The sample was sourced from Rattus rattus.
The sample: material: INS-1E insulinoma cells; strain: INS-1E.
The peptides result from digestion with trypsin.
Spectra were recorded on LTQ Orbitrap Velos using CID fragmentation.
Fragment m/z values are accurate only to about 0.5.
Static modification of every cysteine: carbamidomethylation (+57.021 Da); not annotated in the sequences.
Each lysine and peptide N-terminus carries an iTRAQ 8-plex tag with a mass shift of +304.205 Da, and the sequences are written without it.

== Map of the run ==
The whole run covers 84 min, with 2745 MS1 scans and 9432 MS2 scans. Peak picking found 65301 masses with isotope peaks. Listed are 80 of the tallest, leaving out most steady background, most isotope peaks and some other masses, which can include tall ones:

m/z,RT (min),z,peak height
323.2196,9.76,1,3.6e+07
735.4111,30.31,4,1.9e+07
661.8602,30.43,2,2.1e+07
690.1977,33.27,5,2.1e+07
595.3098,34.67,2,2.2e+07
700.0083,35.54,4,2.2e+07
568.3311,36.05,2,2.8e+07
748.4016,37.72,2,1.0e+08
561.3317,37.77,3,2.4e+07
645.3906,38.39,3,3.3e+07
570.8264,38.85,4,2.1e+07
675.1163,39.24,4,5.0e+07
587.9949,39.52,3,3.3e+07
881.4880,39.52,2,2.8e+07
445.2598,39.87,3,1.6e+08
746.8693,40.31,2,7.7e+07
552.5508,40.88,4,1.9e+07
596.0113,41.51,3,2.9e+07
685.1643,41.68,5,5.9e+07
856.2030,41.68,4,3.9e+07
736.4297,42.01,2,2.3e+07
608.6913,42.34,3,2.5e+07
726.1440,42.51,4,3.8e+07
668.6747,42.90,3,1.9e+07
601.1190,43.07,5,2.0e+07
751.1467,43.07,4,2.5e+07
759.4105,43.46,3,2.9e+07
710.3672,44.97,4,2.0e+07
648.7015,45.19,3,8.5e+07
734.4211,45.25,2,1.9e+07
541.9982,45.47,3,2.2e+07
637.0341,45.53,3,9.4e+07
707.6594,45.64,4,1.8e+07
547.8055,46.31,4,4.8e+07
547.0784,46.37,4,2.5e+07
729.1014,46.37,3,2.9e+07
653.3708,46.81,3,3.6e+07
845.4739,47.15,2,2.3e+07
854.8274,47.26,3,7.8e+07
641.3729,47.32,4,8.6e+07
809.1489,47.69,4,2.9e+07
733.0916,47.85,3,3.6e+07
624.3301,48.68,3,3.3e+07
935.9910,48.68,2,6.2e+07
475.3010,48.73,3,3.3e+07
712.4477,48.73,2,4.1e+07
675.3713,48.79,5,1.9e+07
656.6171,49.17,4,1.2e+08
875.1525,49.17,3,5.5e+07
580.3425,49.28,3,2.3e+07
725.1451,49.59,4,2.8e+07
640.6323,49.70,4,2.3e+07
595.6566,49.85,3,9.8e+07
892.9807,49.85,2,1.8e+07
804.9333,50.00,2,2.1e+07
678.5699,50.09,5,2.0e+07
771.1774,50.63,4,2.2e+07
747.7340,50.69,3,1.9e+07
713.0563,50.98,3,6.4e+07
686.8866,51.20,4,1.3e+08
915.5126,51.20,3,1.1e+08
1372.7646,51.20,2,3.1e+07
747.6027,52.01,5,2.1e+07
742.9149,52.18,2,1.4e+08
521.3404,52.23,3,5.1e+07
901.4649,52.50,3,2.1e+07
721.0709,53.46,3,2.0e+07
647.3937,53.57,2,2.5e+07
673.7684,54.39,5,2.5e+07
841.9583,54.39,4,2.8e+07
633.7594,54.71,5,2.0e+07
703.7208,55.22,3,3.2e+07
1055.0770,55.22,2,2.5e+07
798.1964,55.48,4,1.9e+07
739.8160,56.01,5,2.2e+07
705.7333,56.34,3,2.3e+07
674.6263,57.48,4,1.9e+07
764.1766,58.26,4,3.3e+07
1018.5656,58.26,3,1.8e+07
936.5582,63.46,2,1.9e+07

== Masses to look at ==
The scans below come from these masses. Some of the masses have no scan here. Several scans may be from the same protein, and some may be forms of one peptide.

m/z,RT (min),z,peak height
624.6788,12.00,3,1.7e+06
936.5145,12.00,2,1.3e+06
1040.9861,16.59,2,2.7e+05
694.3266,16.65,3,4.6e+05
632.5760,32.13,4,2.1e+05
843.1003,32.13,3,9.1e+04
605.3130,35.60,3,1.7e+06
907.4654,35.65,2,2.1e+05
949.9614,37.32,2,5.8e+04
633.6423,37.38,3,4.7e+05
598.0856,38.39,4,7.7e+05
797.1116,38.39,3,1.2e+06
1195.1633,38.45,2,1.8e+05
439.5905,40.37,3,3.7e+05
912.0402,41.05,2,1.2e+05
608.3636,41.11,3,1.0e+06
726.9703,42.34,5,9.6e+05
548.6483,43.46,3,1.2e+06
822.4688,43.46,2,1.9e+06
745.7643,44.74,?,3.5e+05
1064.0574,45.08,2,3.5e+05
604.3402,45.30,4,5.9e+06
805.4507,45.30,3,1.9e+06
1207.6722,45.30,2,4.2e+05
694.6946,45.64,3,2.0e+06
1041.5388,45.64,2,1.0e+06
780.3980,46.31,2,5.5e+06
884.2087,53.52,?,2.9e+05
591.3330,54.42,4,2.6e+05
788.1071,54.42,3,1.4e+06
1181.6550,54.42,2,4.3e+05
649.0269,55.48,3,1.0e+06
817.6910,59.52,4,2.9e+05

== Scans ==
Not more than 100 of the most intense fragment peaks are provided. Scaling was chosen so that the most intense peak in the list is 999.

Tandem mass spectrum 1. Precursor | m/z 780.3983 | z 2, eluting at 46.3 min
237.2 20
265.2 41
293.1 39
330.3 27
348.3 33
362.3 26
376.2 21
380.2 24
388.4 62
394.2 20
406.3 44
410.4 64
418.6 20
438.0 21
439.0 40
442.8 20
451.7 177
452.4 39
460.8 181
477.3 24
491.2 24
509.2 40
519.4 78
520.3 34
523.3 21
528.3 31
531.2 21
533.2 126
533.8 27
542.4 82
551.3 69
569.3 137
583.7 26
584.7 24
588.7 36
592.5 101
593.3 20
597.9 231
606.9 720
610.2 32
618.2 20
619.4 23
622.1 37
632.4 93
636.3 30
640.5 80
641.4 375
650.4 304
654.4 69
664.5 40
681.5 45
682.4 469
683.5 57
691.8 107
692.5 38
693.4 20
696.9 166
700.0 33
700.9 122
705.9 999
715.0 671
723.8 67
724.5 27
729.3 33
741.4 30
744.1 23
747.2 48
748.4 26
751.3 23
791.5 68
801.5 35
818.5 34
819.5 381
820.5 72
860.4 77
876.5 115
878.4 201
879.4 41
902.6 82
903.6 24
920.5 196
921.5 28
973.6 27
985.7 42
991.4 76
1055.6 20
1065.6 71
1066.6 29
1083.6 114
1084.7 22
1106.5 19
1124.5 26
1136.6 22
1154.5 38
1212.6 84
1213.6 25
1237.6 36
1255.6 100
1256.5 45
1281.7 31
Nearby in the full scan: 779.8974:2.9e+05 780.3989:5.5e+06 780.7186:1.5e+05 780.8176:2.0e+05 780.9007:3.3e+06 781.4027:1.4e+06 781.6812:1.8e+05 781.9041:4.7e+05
What each peak is: 477.3 y4 | 640.5 y5 | 741.4 y6 | 878.4 y7 | 991.4 y8 | 1154.5 y9 | 406.3 b1 | 569.3 b2 | 682.4 b3 | 819.5 b4 | 920.5 b5 | 460.8 b5++ | 1083.6 b6 | 542.4 b6++ | 1212.6 b7 | 606.9 b7++ | 650.4 b8++ | 715.0 b9++ | 860.4 y7-H2O | 551.3 b2-H2O | 801.5 b4-H2O | 902.6 b5-H2O | 1065.6 b6-H2O | 1281.7 b8-H2O | 641.4 b8-H2O++ | 705.9 b9-H2O++ | 654.4 a3 | 791.5 a4 | 1055.6 a6 | 683.5 b3 isotope | 820.5 b4 isotope | 879.4 y7 isotope | 903.6 b5-H2O isotope | 921.5 b5 isotope | 1066.6 b6-H2O isotope | 1084.7 b6 isotope | 1213.6 b7 isotope
Peptide candidates:
- TYLHTYESEI 0.99
Source protein: Autotaxin (Enpp2, Q64610, Rattus norvegicus)

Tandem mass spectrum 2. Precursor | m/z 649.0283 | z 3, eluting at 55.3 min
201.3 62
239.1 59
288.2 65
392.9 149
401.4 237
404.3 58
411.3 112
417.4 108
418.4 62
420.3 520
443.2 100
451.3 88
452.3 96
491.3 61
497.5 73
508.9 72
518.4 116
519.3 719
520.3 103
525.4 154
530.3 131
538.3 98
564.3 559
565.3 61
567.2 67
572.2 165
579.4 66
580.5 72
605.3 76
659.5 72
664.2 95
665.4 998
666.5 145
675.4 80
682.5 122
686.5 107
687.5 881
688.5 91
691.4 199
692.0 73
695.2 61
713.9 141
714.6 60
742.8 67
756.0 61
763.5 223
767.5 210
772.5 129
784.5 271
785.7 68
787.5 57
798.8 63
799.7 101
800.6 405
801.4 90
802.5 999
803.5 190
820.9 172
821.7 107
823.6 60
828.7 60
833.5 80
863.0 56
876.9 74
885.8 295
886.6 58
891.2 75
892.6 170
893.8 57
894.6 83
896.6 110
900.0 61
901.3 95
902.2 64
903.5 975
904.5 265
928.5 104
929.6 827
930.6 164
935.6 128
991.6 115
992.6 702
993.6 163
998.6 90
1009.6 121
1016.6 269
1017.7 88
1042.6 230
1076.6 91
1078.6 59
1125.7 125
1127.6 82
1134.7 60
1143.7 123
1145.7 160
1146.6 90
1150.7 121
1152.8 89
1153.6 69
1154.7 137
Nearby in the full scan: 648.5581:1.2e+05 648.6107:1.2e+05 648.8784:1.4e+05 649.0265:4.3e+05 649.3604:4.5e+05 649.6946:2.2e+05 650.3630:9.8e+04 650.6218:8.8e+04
What each peak is: 417.4 y3 | 564.3 y4 | 665.4 y5 | 802.5 y6 | 903.5 y7 | 452.3 y7++ | 1016.6 y8 | 508.9 y8++ | 1145.7 y9 | 713.9 y12++ | 763.5 y13++ | 420.3 b1 | 519.3 b2 | 687.5 b4 | 800.6 b5 | 929.6 b6 | 1042.6 b7 | 1143.7 b8 | 691.4 b10++ | 784.5 y6-H2O | 1125.7 b8-H2O | 682.5 b10-H2O++ | 756.0 b11-H2O++ | 491.3 a2 | 659.5 a4 | 772.5 a5 | 520.3 b2 isotope | 565.3 y4 isotope | 666.5 y5 isotope | 688.5 b4 isotope | 785.7 y6-H2O isotope | 801.4 b5 isotope | 803.5 y6 isotope | 904.5 y7 isotope | 930.6 b6 isotope | 1017.7 y8 isotope | 1146.6 y9 isotope
Peptide candidates:
- DVPAIEITHTFLER 0.99
Source protein: Amine oxidase [flavin-containing] A (Maoa, P21396, Rattus norvegicus)

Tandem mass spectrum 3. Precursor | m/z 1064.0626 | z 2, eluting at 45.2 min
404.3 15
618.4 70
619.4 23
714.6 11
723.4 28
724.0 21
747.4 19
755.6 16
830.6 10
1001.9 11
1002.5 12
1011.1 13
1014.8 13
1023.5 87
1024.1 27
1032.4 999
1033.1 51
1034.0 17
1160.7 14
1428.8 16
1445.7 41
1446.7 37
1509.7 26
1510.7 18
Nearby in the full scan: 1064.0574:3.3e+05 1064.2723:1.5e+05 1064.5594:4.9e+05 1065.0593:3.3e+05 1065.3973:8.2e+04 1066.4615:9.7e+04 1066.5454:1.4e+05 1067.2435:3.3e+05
What each peak is: 1509.7 y13 | 404.3 b1 | 618.4 b3 | 747.4 b4 | 1032.4 b6 | 1160.7 b7 | 1510.7 y13 isotope
Peptide candidates:
- VVDEREQM[Oxidation]AISGGFIR 0.90
Source protein: Synaptosomal-associated protein 25 (Snap25, P60881, Rattus norvegicus)

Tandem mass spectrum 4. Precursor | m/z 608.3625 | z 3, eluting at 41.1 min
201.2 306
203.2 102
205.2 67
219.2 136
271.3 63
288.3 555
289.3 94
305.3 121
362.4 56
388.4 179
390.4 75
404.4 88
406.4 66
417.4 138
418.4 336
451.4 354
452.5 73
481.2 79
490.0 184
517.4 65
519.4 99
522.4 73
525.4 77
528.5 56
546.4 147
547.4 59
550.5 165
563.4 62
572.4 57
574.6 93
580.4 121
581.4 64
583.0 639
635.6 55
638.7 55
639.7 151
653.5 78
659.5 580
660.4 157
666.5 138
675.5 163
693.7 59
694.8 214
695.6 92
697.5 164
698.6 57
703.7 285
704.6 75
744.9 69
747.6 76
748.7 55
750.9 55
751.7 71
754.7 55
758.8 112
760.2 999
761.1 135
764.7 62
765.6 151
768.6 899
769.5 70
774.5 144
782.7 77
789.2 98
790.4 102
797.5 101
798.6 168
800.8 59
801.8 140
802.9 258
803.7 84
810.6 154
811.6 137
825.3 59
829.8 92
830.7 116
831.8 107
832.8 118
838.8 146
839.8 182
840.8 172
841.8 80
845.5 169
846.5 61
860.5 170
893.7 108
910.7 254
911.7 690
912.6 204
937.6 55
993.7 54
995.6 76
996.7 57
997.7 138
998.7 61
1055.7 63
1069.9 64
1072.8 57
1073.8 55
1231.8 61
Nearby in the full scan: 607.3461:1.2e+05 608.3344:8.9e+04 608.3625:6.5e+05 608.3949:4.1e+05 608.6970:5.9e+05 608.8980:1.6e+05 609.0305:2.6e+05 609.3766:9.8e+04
What each peak is: 288.3 y2 | 417.4 y3 | 659.5 y5 | 774.5 y6 | 845.5 y7 | 703.7 y9++ | 418.4 b1 | 490.0 b3++ | 525.4 b4++ | 583.0 b5++ | 768.6 b8++ | 825.3 b9++ | 271.3 y2-NH3 | 390.4 a1 | 546.4 y4 or b2 | 639.7 y8++ or b6++ | 660.4 y5 isotope | 846.5 y7 isotope
Peptide candidates:
- LQKADIEEIR 0.99
Source protein: Nucleobindin-2 (Nucb2, Q9JI85, Rattus norvegicus)

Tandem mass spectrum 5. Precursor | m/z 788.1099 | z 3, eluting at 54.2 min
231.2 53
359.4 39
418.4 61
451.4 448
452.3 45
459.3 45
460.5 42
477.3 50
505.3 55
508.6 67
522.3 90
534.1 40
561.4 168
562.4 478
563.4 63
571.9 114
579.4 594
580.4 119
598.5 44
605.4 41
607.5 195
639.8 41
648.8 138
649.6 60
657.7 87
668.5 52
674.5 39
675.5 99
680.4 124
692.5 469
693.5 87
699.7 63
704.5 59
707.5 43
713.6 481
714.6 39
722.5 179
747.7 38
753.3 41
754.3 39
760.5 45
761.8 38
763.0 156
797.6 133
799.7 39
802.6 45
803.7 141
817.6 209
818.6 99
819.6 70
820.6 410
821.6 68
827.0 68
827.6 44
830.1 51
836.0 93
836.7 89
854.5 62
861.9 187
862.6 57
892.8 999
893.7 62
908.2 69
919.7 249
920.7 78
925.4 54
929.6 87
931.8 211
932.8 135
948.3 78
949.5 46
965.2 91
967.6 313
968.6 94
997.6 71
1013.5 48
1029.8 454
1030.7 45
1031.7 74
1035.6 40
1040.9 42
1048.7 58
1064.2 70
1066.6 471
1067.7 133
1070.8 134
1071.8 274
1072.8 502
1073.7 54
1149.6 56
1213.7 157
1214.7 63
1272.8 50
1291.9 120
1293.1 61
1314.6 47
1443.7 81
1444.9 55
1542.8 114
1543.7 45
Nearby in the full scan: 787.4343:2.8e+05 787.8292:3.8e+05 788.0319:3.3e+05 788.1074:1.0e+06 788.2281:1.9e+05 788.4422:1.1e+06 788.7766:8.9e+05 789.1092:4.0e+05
What each peak is: 451.4 y1 | 579.4 y2 | 692.5 y3 | 820.6 y4 | 919.7 y5 | 1048.7 y6 | 1149.6 y7 | 929.6 y13++ | 505.3 b2 | 668.5 b3 | 797.6 b4 | 854.5 b5 | 967.6 b6 | 1066.6 b7 | 1213.7 b8 | 607.5 b8++ | 1314.6 b9 | 657.7 b9++ | 1443.7 b10 | 722.5 b10++ | 1542.8 b11 | 836.0 b12++ | 892.8 b13++ | 561.4 y2-H2O | 562.4 y2-NH3 | 674.5 y3-H2O | 675.5 y3-NH3 | 802.6 y4-H2O | 1031.7 y6-NH3 | 713.6 b10-H2O++ | 763.0 b11-H2O++ | 827.0 b12-H2O++ | 477.3 a2 | 648.8 y8++ or b9-H2O++ | 452.3 y1 isotope | 563.4 y2-NH3 isotope | 580.4 y2 isotope | 693.5 y3 isotope | 821.6 y4 isotope | 920.7 y5 isotope | 968.6 b6 isotope | 1067.7 b7 isotope | 1214.7 b8 isotope | 1543.7 b11 isotope
Peptide candidates:
- SLYEGLVM[Oxidation]TEVQIQK 0.99
Source protein: GrpE protein homolog 1, mitochondrial (Grpel1, P97576, Rattus norvegicus)

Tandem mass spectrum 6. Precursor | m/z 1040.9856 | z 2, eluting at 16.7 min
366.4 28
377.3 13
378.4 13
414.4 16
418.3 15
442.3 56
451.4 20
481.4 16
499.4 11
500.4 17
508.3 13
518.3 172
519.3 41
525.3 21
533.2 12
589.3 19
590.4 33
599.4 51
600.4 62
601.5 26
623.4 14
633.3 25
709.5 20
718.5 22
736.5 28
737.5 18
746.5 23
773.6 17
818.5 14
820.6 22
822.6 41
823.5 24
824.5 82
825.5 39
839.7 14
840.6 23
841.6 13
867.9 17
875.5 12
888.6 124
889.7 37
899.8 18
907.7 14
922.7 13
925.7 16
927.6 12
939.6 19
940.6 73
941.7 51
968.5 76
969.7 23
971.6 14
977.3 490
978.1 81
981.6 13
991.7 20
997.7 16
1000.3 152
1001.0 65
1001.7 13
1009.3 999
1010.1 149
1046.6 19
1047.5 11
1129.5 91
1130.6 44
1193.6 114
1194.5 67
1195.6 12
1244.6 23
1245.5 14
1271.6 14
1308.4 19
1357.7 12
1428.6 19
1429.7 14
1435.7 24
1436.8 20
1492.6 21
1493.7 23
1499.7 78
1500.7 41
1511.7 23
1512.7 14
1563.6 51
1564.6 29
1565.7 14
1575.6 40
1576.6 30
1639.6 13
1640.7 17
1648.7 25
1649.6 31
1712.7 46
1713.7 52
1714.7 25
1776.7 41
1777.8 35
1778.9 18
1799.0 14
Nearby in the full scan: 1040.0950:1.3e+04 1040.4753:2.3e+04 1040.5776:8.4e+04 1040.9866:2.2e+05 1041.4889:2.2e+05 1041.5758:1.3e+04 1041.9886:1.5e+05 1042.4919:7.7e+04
What each peak is: 518.3 y4 | 633.3 y5 | 746.5 y6 | 1193.6 y10 | 1492.6 y13 | 820.6 y14++ | 442.3 b1 | 888.6 b5 | 519.3 y4 isotope | 889.7 b5 isotope | 1194.5 y10 isotope | 1493.7 y13 isotope
Peptide candidates:
- HM[Oxidation]ALDM[Oxidation]GNEIDTQNR 0.90
Source protein: Synaptosomal-associated protein 25 (Snap25, P60881, Rattus norvegicus)

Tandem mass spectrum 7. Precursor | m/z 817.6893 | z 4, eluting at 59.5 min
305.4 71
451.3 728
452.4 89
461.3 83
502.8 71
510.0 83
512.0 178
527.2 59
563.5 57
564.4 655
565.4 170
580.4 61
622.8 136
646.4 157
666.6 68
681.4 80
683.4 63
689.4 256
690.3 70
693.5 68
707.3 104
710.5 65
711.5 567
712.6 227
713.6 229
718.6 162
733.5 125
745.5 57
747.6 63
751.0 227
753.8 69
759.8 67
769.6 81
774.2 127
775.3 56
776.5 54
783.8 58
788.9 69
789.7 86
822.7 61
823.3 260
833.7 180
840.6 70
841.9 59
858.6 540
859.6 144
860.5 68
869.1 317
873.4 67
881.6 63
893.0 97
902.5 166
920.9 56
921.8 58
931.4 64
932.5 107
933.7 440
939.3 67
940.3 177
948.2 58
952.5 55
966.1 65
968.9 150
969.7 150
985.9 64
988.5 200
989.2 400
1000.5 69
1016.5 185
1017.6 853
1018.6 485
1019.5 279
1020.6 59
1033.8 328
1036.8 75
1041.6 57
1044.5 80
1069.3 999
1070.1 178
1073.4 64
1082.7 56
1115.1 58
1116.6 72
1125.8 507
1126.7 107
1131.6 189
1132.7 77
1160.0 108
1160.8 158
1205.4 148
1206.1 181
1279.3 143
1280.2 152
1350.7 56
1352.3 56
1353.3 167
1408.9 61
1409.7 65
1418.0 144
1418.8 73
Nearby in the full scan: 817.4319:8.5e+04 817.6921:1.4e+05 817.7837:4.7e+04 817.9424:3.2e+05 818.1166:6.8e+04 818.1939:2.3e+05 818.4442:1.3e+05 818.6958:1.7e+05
What each peak is: 451.3 y1 | 564.4 y2 | 711.5 y3 | 858.6 y4 | 1018.6 y5 | 510.0 y5++ | 1131.6 y6 | 461.3 b3++ | 512.0 b4++ | 733.5 b8++ | 833.7 b10++ | 869.1 b11++ | 933.7 b12++ | 1033.8 b14++ | 1069.3 b15++ | 1125.8 b16++ | 1206.1 b17++ | 1279.3 b18++ | 693.5 y3-H2O | 840.6 y4-H2O | 893.0 y13-H2O++ | 452.4 y1 isotope | 565.4 y2 isotope | 712.6 y3 isotope | 859.6 y4 isotope | 1019.5 y5 isotope | 1132.7 y6 isotope
Peptide candidates:
- AKLTPGCEAEAEAEAICFFIK 0.99
Source protein: Fatty acid synthase (Fasn, P12785, Rattus norvegicus)

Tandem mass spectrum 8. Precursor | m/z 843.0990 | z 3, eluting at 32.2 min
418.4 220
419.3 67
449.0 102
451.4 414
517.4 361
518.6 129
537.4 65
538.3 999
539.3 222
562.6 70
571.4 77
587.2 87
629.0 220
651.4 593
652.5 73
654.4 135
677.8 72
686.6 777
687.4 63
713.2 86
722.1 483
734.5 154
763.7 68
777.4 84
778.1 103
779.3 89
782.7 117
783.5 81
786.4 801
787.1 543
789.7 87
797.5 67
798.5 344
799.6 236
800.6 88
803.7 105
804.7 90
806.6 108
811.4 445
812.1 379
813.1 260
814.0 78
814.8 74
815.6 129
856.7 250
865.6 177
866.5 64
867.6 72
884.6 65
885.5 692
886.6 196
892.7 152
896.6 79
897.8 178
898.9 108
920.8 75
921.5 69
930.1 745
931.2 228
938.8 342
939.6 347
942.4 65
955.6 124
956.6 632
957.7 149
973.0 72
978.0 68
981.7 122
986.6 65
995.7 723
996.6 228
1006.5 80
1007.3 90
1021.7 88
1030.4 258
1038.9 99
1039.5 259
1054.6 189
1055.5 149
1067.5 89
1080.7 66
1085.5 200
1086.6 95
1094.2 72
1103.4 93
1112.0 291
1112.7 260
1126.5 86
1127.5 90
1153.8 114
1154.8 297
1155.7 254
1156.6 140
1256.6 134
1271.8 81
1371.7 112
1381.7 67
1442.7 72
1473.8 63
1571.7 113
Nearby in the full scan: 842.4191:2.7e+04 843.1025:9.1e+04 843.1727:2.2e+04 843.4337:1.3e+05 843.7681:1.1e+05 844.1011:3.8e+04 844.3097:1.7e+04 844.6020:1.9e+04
What each peak is: 451.4 y1 | 538.3 y2 | 651.4 y3 | 798.5 y4 | 885.5 y5 | 956.6 y6 | 1085.5 y7 | 1156.6 y8 | 1271.8 y9 | 1473.8 y11 | 1006.5 y16++ | 418.4 b1 | 517.4 b2 | 654.4 b3 | 782.7 b4 | 896.6 b5 | 449.0 b5++ | 1054.6 b7 | 571.4 b8++ | 1256.6 b9 | 629.0 b9++ | 1371.7 b10 | 686.6 b10++ | 1442.7 b11 | 722.1 b11++ | 786.4 b12++ | 865.6 b14++ | 938.8 b15++ | 995.7 b16++ | 867.6 y5-H2O | 777.4 b12-H2O++ | 856.7 b14-H2O++ | 930.1 b15-H2O++ | 986.6 b16-H2O++ | 955.6 a6 | 419.3 b1 isotope | 539.3 y2 isotope | 652.5 y3 isotope | 886.6 y5 isotope | 957.7 y6 isotope | 1086.6 y7 isotope
Peptide candidates:
- LVHQNSASDDAEASM[Oxidation]ISK 0.99
Source protein: Cullin-1 (Cul1, A0A8I5Y0H0, Rattus norvegicus)

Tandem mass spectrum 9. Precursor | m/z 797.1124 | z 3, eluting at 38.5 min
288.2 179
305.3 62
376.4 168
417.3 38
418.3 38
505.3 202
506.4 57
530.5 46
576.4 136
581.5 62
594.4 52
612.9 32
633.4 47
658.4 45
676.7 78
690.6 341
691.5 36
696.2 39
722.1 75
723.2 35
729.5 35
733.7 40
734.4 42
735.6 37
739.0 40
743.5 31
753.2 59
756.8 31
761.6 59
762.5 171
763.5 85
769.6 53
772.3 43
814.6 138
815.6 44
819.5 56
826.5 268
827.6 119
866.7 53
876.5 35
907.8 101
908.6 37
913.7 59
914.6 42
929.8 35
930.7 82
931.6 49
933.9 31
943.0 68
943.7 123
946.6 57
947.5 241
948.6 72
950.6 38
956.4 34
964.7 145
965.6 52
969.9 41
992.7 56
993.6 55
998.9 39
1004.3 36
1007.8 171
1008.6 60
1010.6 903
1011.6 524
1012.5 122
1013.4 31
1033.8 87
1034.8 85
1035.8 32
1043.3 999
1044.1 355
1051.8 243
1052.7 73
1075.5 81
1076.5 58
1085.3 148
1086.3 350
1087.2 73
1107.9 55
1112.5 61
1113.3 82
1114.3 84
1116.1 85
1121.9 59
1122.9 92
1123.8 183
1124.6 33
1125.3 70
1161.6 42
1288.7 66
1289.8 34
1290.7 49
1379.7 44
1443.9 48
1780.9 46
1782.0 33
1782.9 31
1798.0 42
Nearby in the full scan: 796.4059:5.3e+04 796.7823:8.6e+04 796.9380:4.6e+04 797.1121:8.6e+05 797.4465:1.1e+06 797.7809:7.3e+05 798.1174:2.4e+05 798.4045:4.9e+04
What each peak is: 288.2 y2 | 417.3 y3 | 530.5 y4 | 658.4 y5 | 729.5 y6 | 826.5 y7 | 913.7 y8 | 1010.6 y9 | 722.1 y10++ | 814.6 y12++ | 907.8 y14++ | 1007.8 y16++ | 376.4 b1 | 505.3 b2 | 576.4 b3 | 633.4 b4 | 762.5 b5 | 819.5 b6 | 947.5 b7 | 690.6 b8++ | 739.0 b9++ | 866.7 b12++ | 930.7 b13++ | 1051.8 b15++ | 734.4 a5 | 506.4 b2 isotope | 763.5 b5 isotope | 827.6 y7 isotope | 914.6 y8 isotope | 948.6 b7 isotope | 1011.6 y9 isotope
Peptide candidates:
- AEAGEGQKPSPAQLELR 0.99
Source protein: Pyridoxal kinase (Pdxk, O35331, Rattus norvegicus)

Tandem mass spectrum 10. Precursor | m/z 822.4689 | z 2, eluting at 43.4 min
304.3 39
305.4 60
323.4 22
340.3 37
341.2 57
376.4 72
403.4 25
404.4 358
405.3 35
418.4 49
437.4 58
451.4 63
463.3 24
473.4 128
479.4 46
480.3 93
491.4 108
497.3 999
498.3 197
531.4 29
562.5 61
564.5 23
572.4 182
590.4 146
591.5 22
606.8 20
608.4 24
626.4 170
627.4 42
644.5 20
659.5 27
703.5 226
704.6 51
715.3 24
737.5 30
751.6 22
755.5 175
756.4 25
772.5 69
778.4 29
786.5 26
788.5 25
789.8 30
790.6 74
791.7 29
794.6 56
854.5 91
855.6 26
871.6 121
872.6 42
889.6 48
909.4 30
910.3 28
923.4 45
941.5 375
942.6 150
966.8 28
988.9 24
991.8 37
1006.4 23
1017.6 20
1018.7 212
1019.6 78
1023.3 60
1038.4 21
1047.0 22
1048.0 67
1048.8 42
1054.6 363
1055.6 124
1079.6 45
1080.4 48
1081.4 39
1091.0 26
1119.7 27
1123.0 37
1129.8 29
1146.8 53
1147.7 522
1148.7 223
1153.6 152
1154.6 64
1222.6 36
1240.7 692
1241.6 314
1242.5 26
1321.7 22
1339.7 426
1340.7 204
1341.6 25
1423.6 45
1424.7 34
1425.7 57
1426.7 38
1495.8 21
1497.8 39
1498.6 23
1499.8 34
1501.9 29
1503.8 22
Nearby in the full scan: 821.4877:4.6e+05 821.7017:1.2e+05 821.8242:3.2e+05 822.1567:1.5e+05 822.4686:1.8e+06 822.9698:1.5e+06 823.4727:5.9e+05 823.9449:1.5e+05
What each peak is: 497.3 y4 | 626.4 y5 | 755.5 y6 | 854.5 y7 | 941.5 y8 | 1054.6 y9 | 1153.6 y10 | 1240.7 y11 | 404.4 b1 | 491.4 b2 | 590.4 b3 | 703.5 b4 | 790.6 b5 | 889.6 b6 | 1018.7 b7 | 1147.7 b8 | 479.4 y4-H2O | 480.3 y4-NH3 | 608.4 y5-H2O | 923.4 y8-H2O | 1222.6 y11-H2O | 473.4 b2-H2O | 572.4 b3-H2O | 772.5 b5-H2O | 871.6 b6-H2O | 1129.8 b8-H2O | 376.4 a1 | 463.3 a2 | 562.5 a3 | 1119.7 a8 | 405.3 b1 isotope | 498.3 y4 isotope | 591.5 b3 isotope | 627.4 y5 isotope | 704.6 b4 isotope | 756.4 y6 isotope | 791.7 b5 isotope | 855.6 y7 isotope | 872.6 b6-H2O isotope | 942.6 y8 isotope | 1019.6 b7 isotope | 1055.6 y9 isotope | 1148.7 b8 isotope | 1154.6 y10 isotope | 1241.6 y11 isotope
Peptide candidates:
- VSVISVEEPPQR 0.99
Source protein: Electron transfer flavoprotein subunit beta (Etfb, Q68FU3, Rattus norvegicus)

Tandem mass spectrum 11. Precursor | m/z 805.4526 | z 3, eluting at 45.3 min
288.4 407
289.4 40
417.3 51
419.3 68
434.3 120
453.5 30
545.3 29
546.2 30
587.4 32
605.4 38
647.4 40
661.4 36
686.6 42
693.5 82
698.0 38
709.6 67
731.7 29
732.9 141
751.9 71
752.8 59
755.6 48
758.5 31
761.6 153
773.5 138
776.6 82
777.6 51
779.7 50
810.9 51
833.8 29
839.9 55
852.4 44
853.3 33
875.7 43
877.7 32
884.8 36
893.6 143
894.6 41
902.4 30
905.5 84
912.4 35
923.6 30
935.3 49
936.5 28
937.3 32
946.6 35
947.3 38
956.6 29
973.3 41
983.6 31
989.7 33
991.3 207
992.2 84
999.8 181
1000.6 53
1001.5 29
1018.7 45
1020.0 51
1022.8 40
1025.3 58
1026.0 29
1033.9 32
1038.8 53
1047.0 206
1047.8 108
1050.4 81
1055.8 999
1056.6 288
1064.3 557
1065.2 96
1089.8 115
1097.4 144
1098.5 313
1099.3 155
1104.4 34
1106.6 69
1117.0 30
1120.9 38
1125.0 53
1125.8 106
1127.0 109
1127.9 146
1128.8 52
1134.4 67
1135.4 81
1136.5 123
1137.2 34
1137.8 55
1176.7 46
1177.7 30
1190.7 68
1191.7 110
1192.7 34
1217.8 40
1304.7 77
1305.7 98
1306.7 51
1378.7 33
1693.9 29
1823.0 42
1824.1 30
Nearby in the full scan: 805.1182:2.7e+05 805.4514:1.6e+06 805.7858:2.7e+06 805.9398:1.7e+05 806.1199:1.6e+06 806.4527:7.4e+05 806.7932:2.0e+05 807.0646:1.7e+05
What each peak is: 288.4 y2 | 417.3 y3 | 693.5 y5 | 893.6 y7 | 755.6 y10++ | 884.8 y12++ | 434.3 b1 | 647.4 b3 | 776.6 b4 | 905.5 b5 | 1018.7 b6 | 1089.8 b7 | 761.6 b8++ | 935.3 b11++ | 999.8 b12++ | 1064.3 b13++ | 1120.9 b14++ | 758.5 b4-H2O | 894.6 y7 isotope
Peptide candidates:
- EGREEIAKVTFEELR 0.99
Source protein: Acetoacetyl-CoA synthetase (Aacs, Q9JMI1, Rattus norvegicus)

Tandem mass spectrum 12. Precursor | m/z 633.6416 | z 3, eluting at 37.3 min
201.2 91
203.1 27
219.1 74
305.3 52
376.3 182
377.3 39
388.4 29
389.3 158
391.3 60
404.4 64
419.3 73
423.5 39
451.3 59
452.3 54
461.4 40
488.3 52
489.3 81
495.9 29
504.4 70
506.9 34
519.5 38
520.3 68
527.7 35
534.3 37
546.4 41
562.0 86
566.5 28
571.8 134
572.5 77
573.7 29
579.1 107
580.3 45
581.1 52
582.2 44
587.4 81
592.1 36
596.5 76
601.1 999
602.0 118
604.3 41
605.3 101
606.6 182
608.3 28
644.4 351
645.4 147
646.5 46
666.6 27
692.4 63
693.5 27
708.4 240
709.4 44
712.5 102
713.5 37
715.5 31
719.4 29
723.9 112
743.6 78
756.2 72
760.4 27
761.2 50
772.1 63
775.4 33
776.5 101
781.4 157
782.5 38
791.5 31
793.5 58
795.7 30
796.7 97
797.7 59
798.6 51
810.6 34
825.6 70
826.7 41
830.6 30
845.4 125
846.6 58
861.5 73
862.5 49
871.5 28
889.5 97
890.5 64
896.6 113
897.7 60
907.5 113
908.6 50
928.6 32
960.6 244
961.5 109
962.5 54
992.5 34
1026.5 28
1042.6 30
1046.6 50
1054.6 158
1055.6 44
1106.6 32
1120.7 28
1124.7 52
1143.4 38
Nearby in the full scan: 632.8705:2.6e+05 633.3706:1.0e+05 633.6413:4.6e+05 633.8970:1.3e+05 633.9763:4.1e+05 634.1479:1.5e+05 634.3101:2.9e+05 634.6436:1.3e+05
What each peak is: 389.3 y3 | 504.4 y4 | 708.4 y6 | 845.4 y7 | 992.5 y8 | 1106.6 y9 | 419.3 b1 | 692.4 b3 | 793.5 b4 | 907.5 b5 | 1054.6 b6 | 775.4 b4-H2O | 776.5 b4-NH3 | 889.5 b5-H2O | 587.4 b7-H2O++ | 391.3 a1 | 693.5 b3 isotope | 709.4 y6 isotope | 846.6 y7 isotope | 908.6 b5 isotope | 1055.6 b6 isotope
Peptide candidates:
- NCLTNFHGM[Oxidation]DLTR 0.99
Source protein: Small ribosomal subunit protein eS1 (Rps3a, P49242, Rattus norvegicus)

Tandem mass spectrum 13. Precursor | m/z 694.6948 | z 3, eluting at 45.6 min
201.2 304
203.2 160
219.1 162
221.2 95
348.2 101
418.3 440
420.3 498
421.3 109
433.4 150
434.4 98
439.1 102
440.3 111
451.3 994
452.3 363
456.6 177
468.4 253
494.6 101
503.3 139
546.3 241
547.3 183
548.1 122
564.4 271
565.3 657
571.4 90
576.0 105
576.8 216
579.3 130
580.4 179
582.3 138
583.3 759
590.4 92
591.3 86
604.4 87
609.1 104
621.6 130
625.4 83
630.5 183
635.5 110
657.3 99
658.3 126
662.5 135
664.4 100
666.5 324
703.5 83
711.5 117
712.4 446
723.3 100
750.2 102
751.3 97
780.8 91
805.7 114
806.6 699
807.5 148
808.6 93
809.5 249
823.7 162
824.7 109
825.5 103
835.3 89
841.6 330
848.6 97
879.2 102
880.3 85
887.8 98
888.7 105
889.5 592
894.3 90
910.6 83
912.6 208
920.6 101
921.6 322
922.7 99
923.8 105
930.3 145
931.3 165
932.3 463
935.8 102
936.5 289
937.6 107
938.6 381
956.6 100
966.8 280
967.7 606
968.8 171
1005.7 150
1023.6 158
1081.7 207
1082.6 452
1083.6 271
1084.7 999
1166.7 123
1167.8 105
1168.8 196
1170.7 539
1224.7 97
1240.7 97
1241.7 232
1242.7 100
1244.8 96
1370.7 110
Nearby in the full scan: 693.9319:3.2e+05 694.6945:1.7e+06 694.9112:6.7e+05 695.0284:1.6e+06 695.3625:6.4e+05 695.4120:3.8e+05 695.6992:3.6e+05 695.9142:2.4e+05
What each peak is: 451.3 y1 | 565.3 y2 | 712.4 y3 | 841.6 y4 | 912.6 y5 | 418.3 b1 | 546.3 b2 | 936.5 b5 | 1023.6 b6 | 1170.7 b7 | 1241.7 b8 | 621.6 b8++ | 1370.7 b9 | 452.3 y1 isotope | 937.6 b5 isotope | 1242.7 b8 isotope
Peptide candidates:
- IQFNESFAEM[Oxidation]NK 0.99
Source protein: Cytochrome c oxidase subunit 4 isoform 1, mitochondrial (Cox4i1, P10888, Rattus norvegicus)

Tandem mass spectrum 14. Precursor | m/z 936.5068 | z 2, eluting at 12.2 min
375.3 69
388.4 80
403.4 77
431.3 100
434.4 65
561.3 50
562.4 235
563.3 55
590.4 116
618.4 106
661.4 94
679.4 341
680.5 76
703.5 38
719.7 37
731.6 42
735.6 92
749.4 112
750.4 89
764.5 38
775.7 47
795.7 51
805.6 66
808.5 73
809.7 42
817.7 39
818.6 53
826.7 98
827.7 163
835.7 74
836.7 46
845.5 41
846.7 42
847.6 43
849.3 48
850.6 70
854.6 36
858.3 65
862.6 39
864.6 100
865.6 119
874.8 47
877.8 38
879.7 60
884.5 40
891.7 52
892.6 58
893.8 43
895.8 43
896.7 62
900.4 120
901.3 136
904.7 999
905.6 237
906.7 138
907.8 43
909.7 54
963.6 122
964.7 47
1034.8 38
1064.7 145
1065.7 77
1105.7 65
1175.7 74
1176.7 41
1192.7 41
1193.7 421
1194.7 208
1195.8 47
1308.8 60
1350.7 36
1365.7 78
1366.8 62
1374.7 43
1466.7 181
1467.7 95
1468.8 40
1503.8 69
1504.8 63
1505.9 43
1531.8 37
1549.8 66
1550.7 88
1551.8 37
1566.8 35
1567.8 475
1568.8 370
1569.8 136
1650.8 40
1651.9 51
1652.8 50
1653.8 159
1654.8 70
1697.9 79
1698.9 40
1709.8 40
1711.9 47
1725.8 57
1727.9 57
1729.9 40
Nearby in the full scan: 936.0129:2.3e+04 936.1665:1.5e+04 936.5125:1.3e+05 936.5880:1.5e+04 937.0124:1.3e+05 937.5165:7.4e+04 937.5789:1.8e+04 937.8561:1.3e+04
What each peak is: 403.4 y3 | 963.6 y6 | 1064.7 y7 | 1193.7 y8 | 1308.8 y9 | 1365.7 y10 | 1466.7 y11 | 679.4 b4 | 808.5 b5 | 735.6 b9++ | 1697.9 b11 | 818.6 y4-NH3 | 1175.7 y8-H2O | 661.4 b4-H2O | 680.5 b4 isotope | 809.7 b5 isotope | 964.7 y6 isotope | 1065.7 y7 isotope | 1194.7 y8 isotope | 1366.8 y10 isotope | 1467.7 y11 isotope | 1698.9 b11 isotope
Peptide candidates:
- TTGDETGAKVER 0.90
Source protein: Small ribosomal subunit protein eS1 (Rps3a, P49242, Rattus norvegicus)

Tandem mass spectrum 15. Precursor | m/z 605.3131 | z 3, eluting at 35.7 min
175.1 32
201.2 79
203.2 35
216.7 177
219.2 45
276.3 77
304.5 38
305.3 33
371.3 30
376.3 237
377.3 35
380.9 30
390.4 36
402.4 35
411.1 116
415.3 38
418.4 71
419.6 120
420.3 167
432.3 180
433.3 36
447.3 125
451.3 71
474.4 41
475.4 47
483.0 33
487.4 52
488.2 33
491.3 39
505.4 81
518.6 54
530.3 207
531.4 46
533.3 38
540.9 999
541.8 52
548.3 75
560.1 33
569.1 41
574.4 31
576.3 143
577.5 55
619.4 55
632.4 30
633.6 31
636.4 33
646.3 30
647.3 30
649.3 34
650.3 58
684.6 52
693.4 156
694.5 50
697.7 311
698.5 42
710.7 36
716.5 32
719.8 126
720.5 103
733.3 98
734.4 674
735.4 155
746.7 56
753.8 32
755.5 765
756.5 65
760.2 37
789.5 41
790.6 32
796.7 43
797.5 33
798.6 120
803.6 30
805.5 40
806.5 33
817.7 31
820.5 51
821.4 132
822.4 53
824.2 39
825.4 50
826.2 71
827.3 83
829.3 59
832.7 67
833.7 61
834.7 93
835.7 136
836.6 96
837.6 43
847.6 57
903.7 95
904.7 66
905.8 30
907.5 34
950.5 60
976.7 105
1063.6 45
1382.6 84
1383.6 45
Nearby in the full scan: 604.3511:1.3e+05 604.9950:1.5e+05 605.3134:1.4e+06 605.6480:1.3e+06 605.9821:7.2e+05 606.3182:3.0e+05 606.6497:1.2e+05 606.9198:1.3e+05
What each peak is: 276.3 y2 | 432.3 y3 | 216.7 y3++ | 419.6 y6++ | 540.9 y8++ | 719.8 y12++ | 376.3 b1 | 447.3 b2 | 548.3 b3 | 619.4 b4 | 734.4 b5 | 847.6 b6 | 976.7 b7 | 1382.6 b10 | 693.4 y5-NH3 | 821.4 y6-NH3 | 716.5 b5-H2O | 530.3 y4-NH3 or b3-H2O | 377.3 b1 isotope | 433.3 y3 isotope | 694.5 y5-NH3 isotope | 735.4 b5 isotope | 822.4 y6-NH3 isotope | 1383.6 b10 isotope
Peptide candidates:
- AATADLEQYDRTR 0.99
Source protein: Nucleobindin-2 (Nucb2, Q9JI85, Rattus norvegicus)

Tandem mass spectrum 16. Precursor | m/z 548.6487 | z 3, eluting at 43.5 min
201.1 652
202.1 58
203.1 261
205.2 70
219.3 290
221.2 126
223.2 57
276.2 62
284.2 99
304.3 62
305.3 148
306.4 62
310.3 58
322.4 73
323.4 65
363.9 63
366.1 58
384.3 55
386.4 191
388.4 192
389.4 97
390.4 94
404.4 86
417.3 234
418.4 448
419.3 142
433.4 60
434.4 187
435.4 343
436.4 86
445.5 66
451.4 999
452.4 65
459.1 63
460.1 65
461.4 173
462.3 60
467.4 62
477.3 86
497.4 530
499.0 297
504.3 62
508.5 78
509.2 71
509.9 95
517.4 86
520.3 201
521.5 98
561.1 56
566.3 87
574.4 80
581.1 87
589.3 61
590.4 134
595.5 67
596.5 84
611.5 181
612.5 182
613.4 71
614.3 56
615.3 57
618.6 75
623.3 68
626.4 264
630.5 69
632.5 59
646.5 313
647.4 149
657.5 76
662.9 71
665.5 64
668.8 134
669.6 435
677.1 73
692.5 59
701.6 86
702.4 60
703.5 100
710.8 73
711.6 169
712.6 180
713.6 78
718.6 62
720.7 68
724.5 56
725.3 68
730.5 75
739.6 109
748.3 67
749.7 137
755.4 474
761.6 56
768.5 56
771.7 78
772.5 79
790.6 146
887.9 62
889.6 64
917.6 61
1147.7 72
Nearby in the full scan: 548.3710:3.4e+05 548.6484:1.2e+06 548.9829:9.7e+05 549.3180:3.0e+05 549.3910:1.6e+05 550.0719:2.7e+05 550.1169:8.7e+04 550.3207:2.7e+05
Same neutral mass as scan 10, in a different charge state and at about the same time. Shared peaks include scan 10's b3, b4, b5, b6, b8, y4, y5 and y6.
What each peak is: 201.1 y3++ | 497.4 y4 | 626.4 y5 | 755.4 y6 | 404.4 b1 | 590.4 b3 | 703.5 b4 | 790.6 b5 | 889.6 b6 | 509.9 b7++ | 1147.7 b8 | 772.5 b5-H2O
Peptide candidates:
- VSVISVEEPPQR 0.98
Source protein: Electron transfer flavoprotein subunit beta (Etfb, Q68FU3, Rattus norvegicus)

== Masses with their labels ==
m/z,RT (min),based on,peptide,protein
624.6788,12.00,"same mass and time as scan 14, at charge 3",TTGDETGAKVER,Rps3a
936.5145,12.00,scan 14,TTGDETGAKVER,Rps3a
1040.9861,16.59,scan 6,HM[Oxidation]ALDM[Oxidation]GNEIDTQNR,Snap25
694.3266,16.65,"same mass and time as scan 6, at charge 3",HM[Oxidation]ALDM[Oxidation]GNEIDTQNR,Snap25
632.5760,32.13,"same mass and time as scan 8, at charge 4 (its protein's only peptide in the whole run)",LVHQNSASDDAEASM[Oxidation]ISK,Cul1 (rests on one peptide)
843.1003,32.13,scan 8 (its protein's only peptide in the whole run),LVHQNSASDDAEASM[Oxidation]ISK,Cul1 (rests on one peptide)
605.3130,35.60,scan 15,AATADLEQYDRTR,Nucb2
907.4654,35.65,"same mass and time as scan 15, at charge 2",AATADLEQYDRTR,Nucb2
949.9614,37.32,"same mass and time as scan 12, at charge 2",NCLTNFHGM[Oxidation]DLTR,Rps3a
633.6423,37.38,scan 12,NCLTNFHGM[Oxidation]DLTR,Rps3a
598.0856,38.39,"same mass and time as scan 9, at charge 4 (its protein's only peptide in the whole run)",AEAGEGQKPSPAQLELR,Pdxk (rests on one peptide)
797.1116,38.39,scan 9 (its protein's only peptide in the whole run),AEAGEGQKPSPAQLELR,Pdxk (rests on one peptide)
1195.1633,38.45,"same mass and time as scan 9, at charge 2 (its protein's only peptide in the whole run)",AEAGEGQKPSPAQLELR,Pdxk (rests on one peptide)
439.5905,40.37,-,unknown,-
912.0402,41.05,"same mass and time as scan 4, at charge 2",LQKADIEEIR,Nucb2
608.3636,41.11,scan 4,LQKADIEEIR,Nucb2
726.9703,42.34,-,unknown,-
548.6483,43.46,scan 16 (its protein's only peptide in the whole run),VSVISVEEPPQR,Etfb (rests on one peptide)
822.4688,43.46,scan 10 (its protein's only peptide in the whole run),VSVISVEEPPQR,Etfb (rests on one peptide)
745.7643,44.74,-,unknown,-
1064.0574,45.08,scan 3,VVDEREQM[Oxidation]AISGGFIR,Snap25
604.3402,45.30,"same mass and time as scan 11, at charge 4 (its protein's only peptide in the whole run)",EGREEIAKVTFEELR,Aacs (rests on one peptide)
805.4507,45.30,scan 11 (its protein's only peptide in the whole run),EGREEIAKVTFEELR,Aacs (rests on one peptide)
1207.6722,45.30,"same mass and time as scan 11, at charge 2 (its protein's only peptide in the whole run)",EGREEIAKVTFEELR,Aacs (rests on one peptide)
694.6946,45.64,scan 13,IQFNESFAEM[Oxidation]NK,Cox4i1
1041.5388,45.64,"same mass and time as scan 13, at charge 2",IQFNESFAEM[Oxidation]NK,Cox4i1
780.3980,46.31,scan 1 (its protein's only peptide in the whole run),TYLHTYESEI,Enpp2 (rests on one peptide)
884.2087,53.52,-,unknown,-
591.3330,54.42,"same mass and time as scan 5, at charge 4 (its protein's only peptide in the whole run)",SLYEGLVM[Oxidation]TEVQIQK,Grpel1 (rests on one peptide)
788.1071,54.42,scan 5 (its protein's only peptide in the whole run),SLYEGLVM[Oxidation]TEVQIQK,Grpel1 (rests on one peptide)
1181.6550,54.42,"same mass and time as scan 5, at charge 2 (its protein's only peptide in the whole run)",SLYEGLVM[Oxidation]TEVQIQK,Grpel1 (rests on one peptide)
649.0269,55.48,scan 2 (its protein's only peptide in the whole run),DVPAIEITHTFLER,Maoa (rests on one peptide)
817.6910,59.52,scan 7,AKLTPGCEAEAEAEAICFFIK,Fasn

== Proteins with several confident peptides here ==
- Scans 3 and 6: 2 peptides of Synaptosomal-associated protein 25 (Snap25, P60881, Rattus norvegicus). These scans cover residues 120-135 and 162-176 of its 206 residues.
- Scans 4 and 15: 2 peptides of Nucleobindin-2 (Nucb2, Q9JI85, Rattus norvegicus). These scans cover residues 75-84 and 161-173 of its 420 residues.
- Scans 12 and 14: 2 peptides of Small ribosomal subunit protein eS1 (Rps3a, P49242, Rattus norvegicus). These scans cover residues 95-107 and 241-252 of its 264 residues.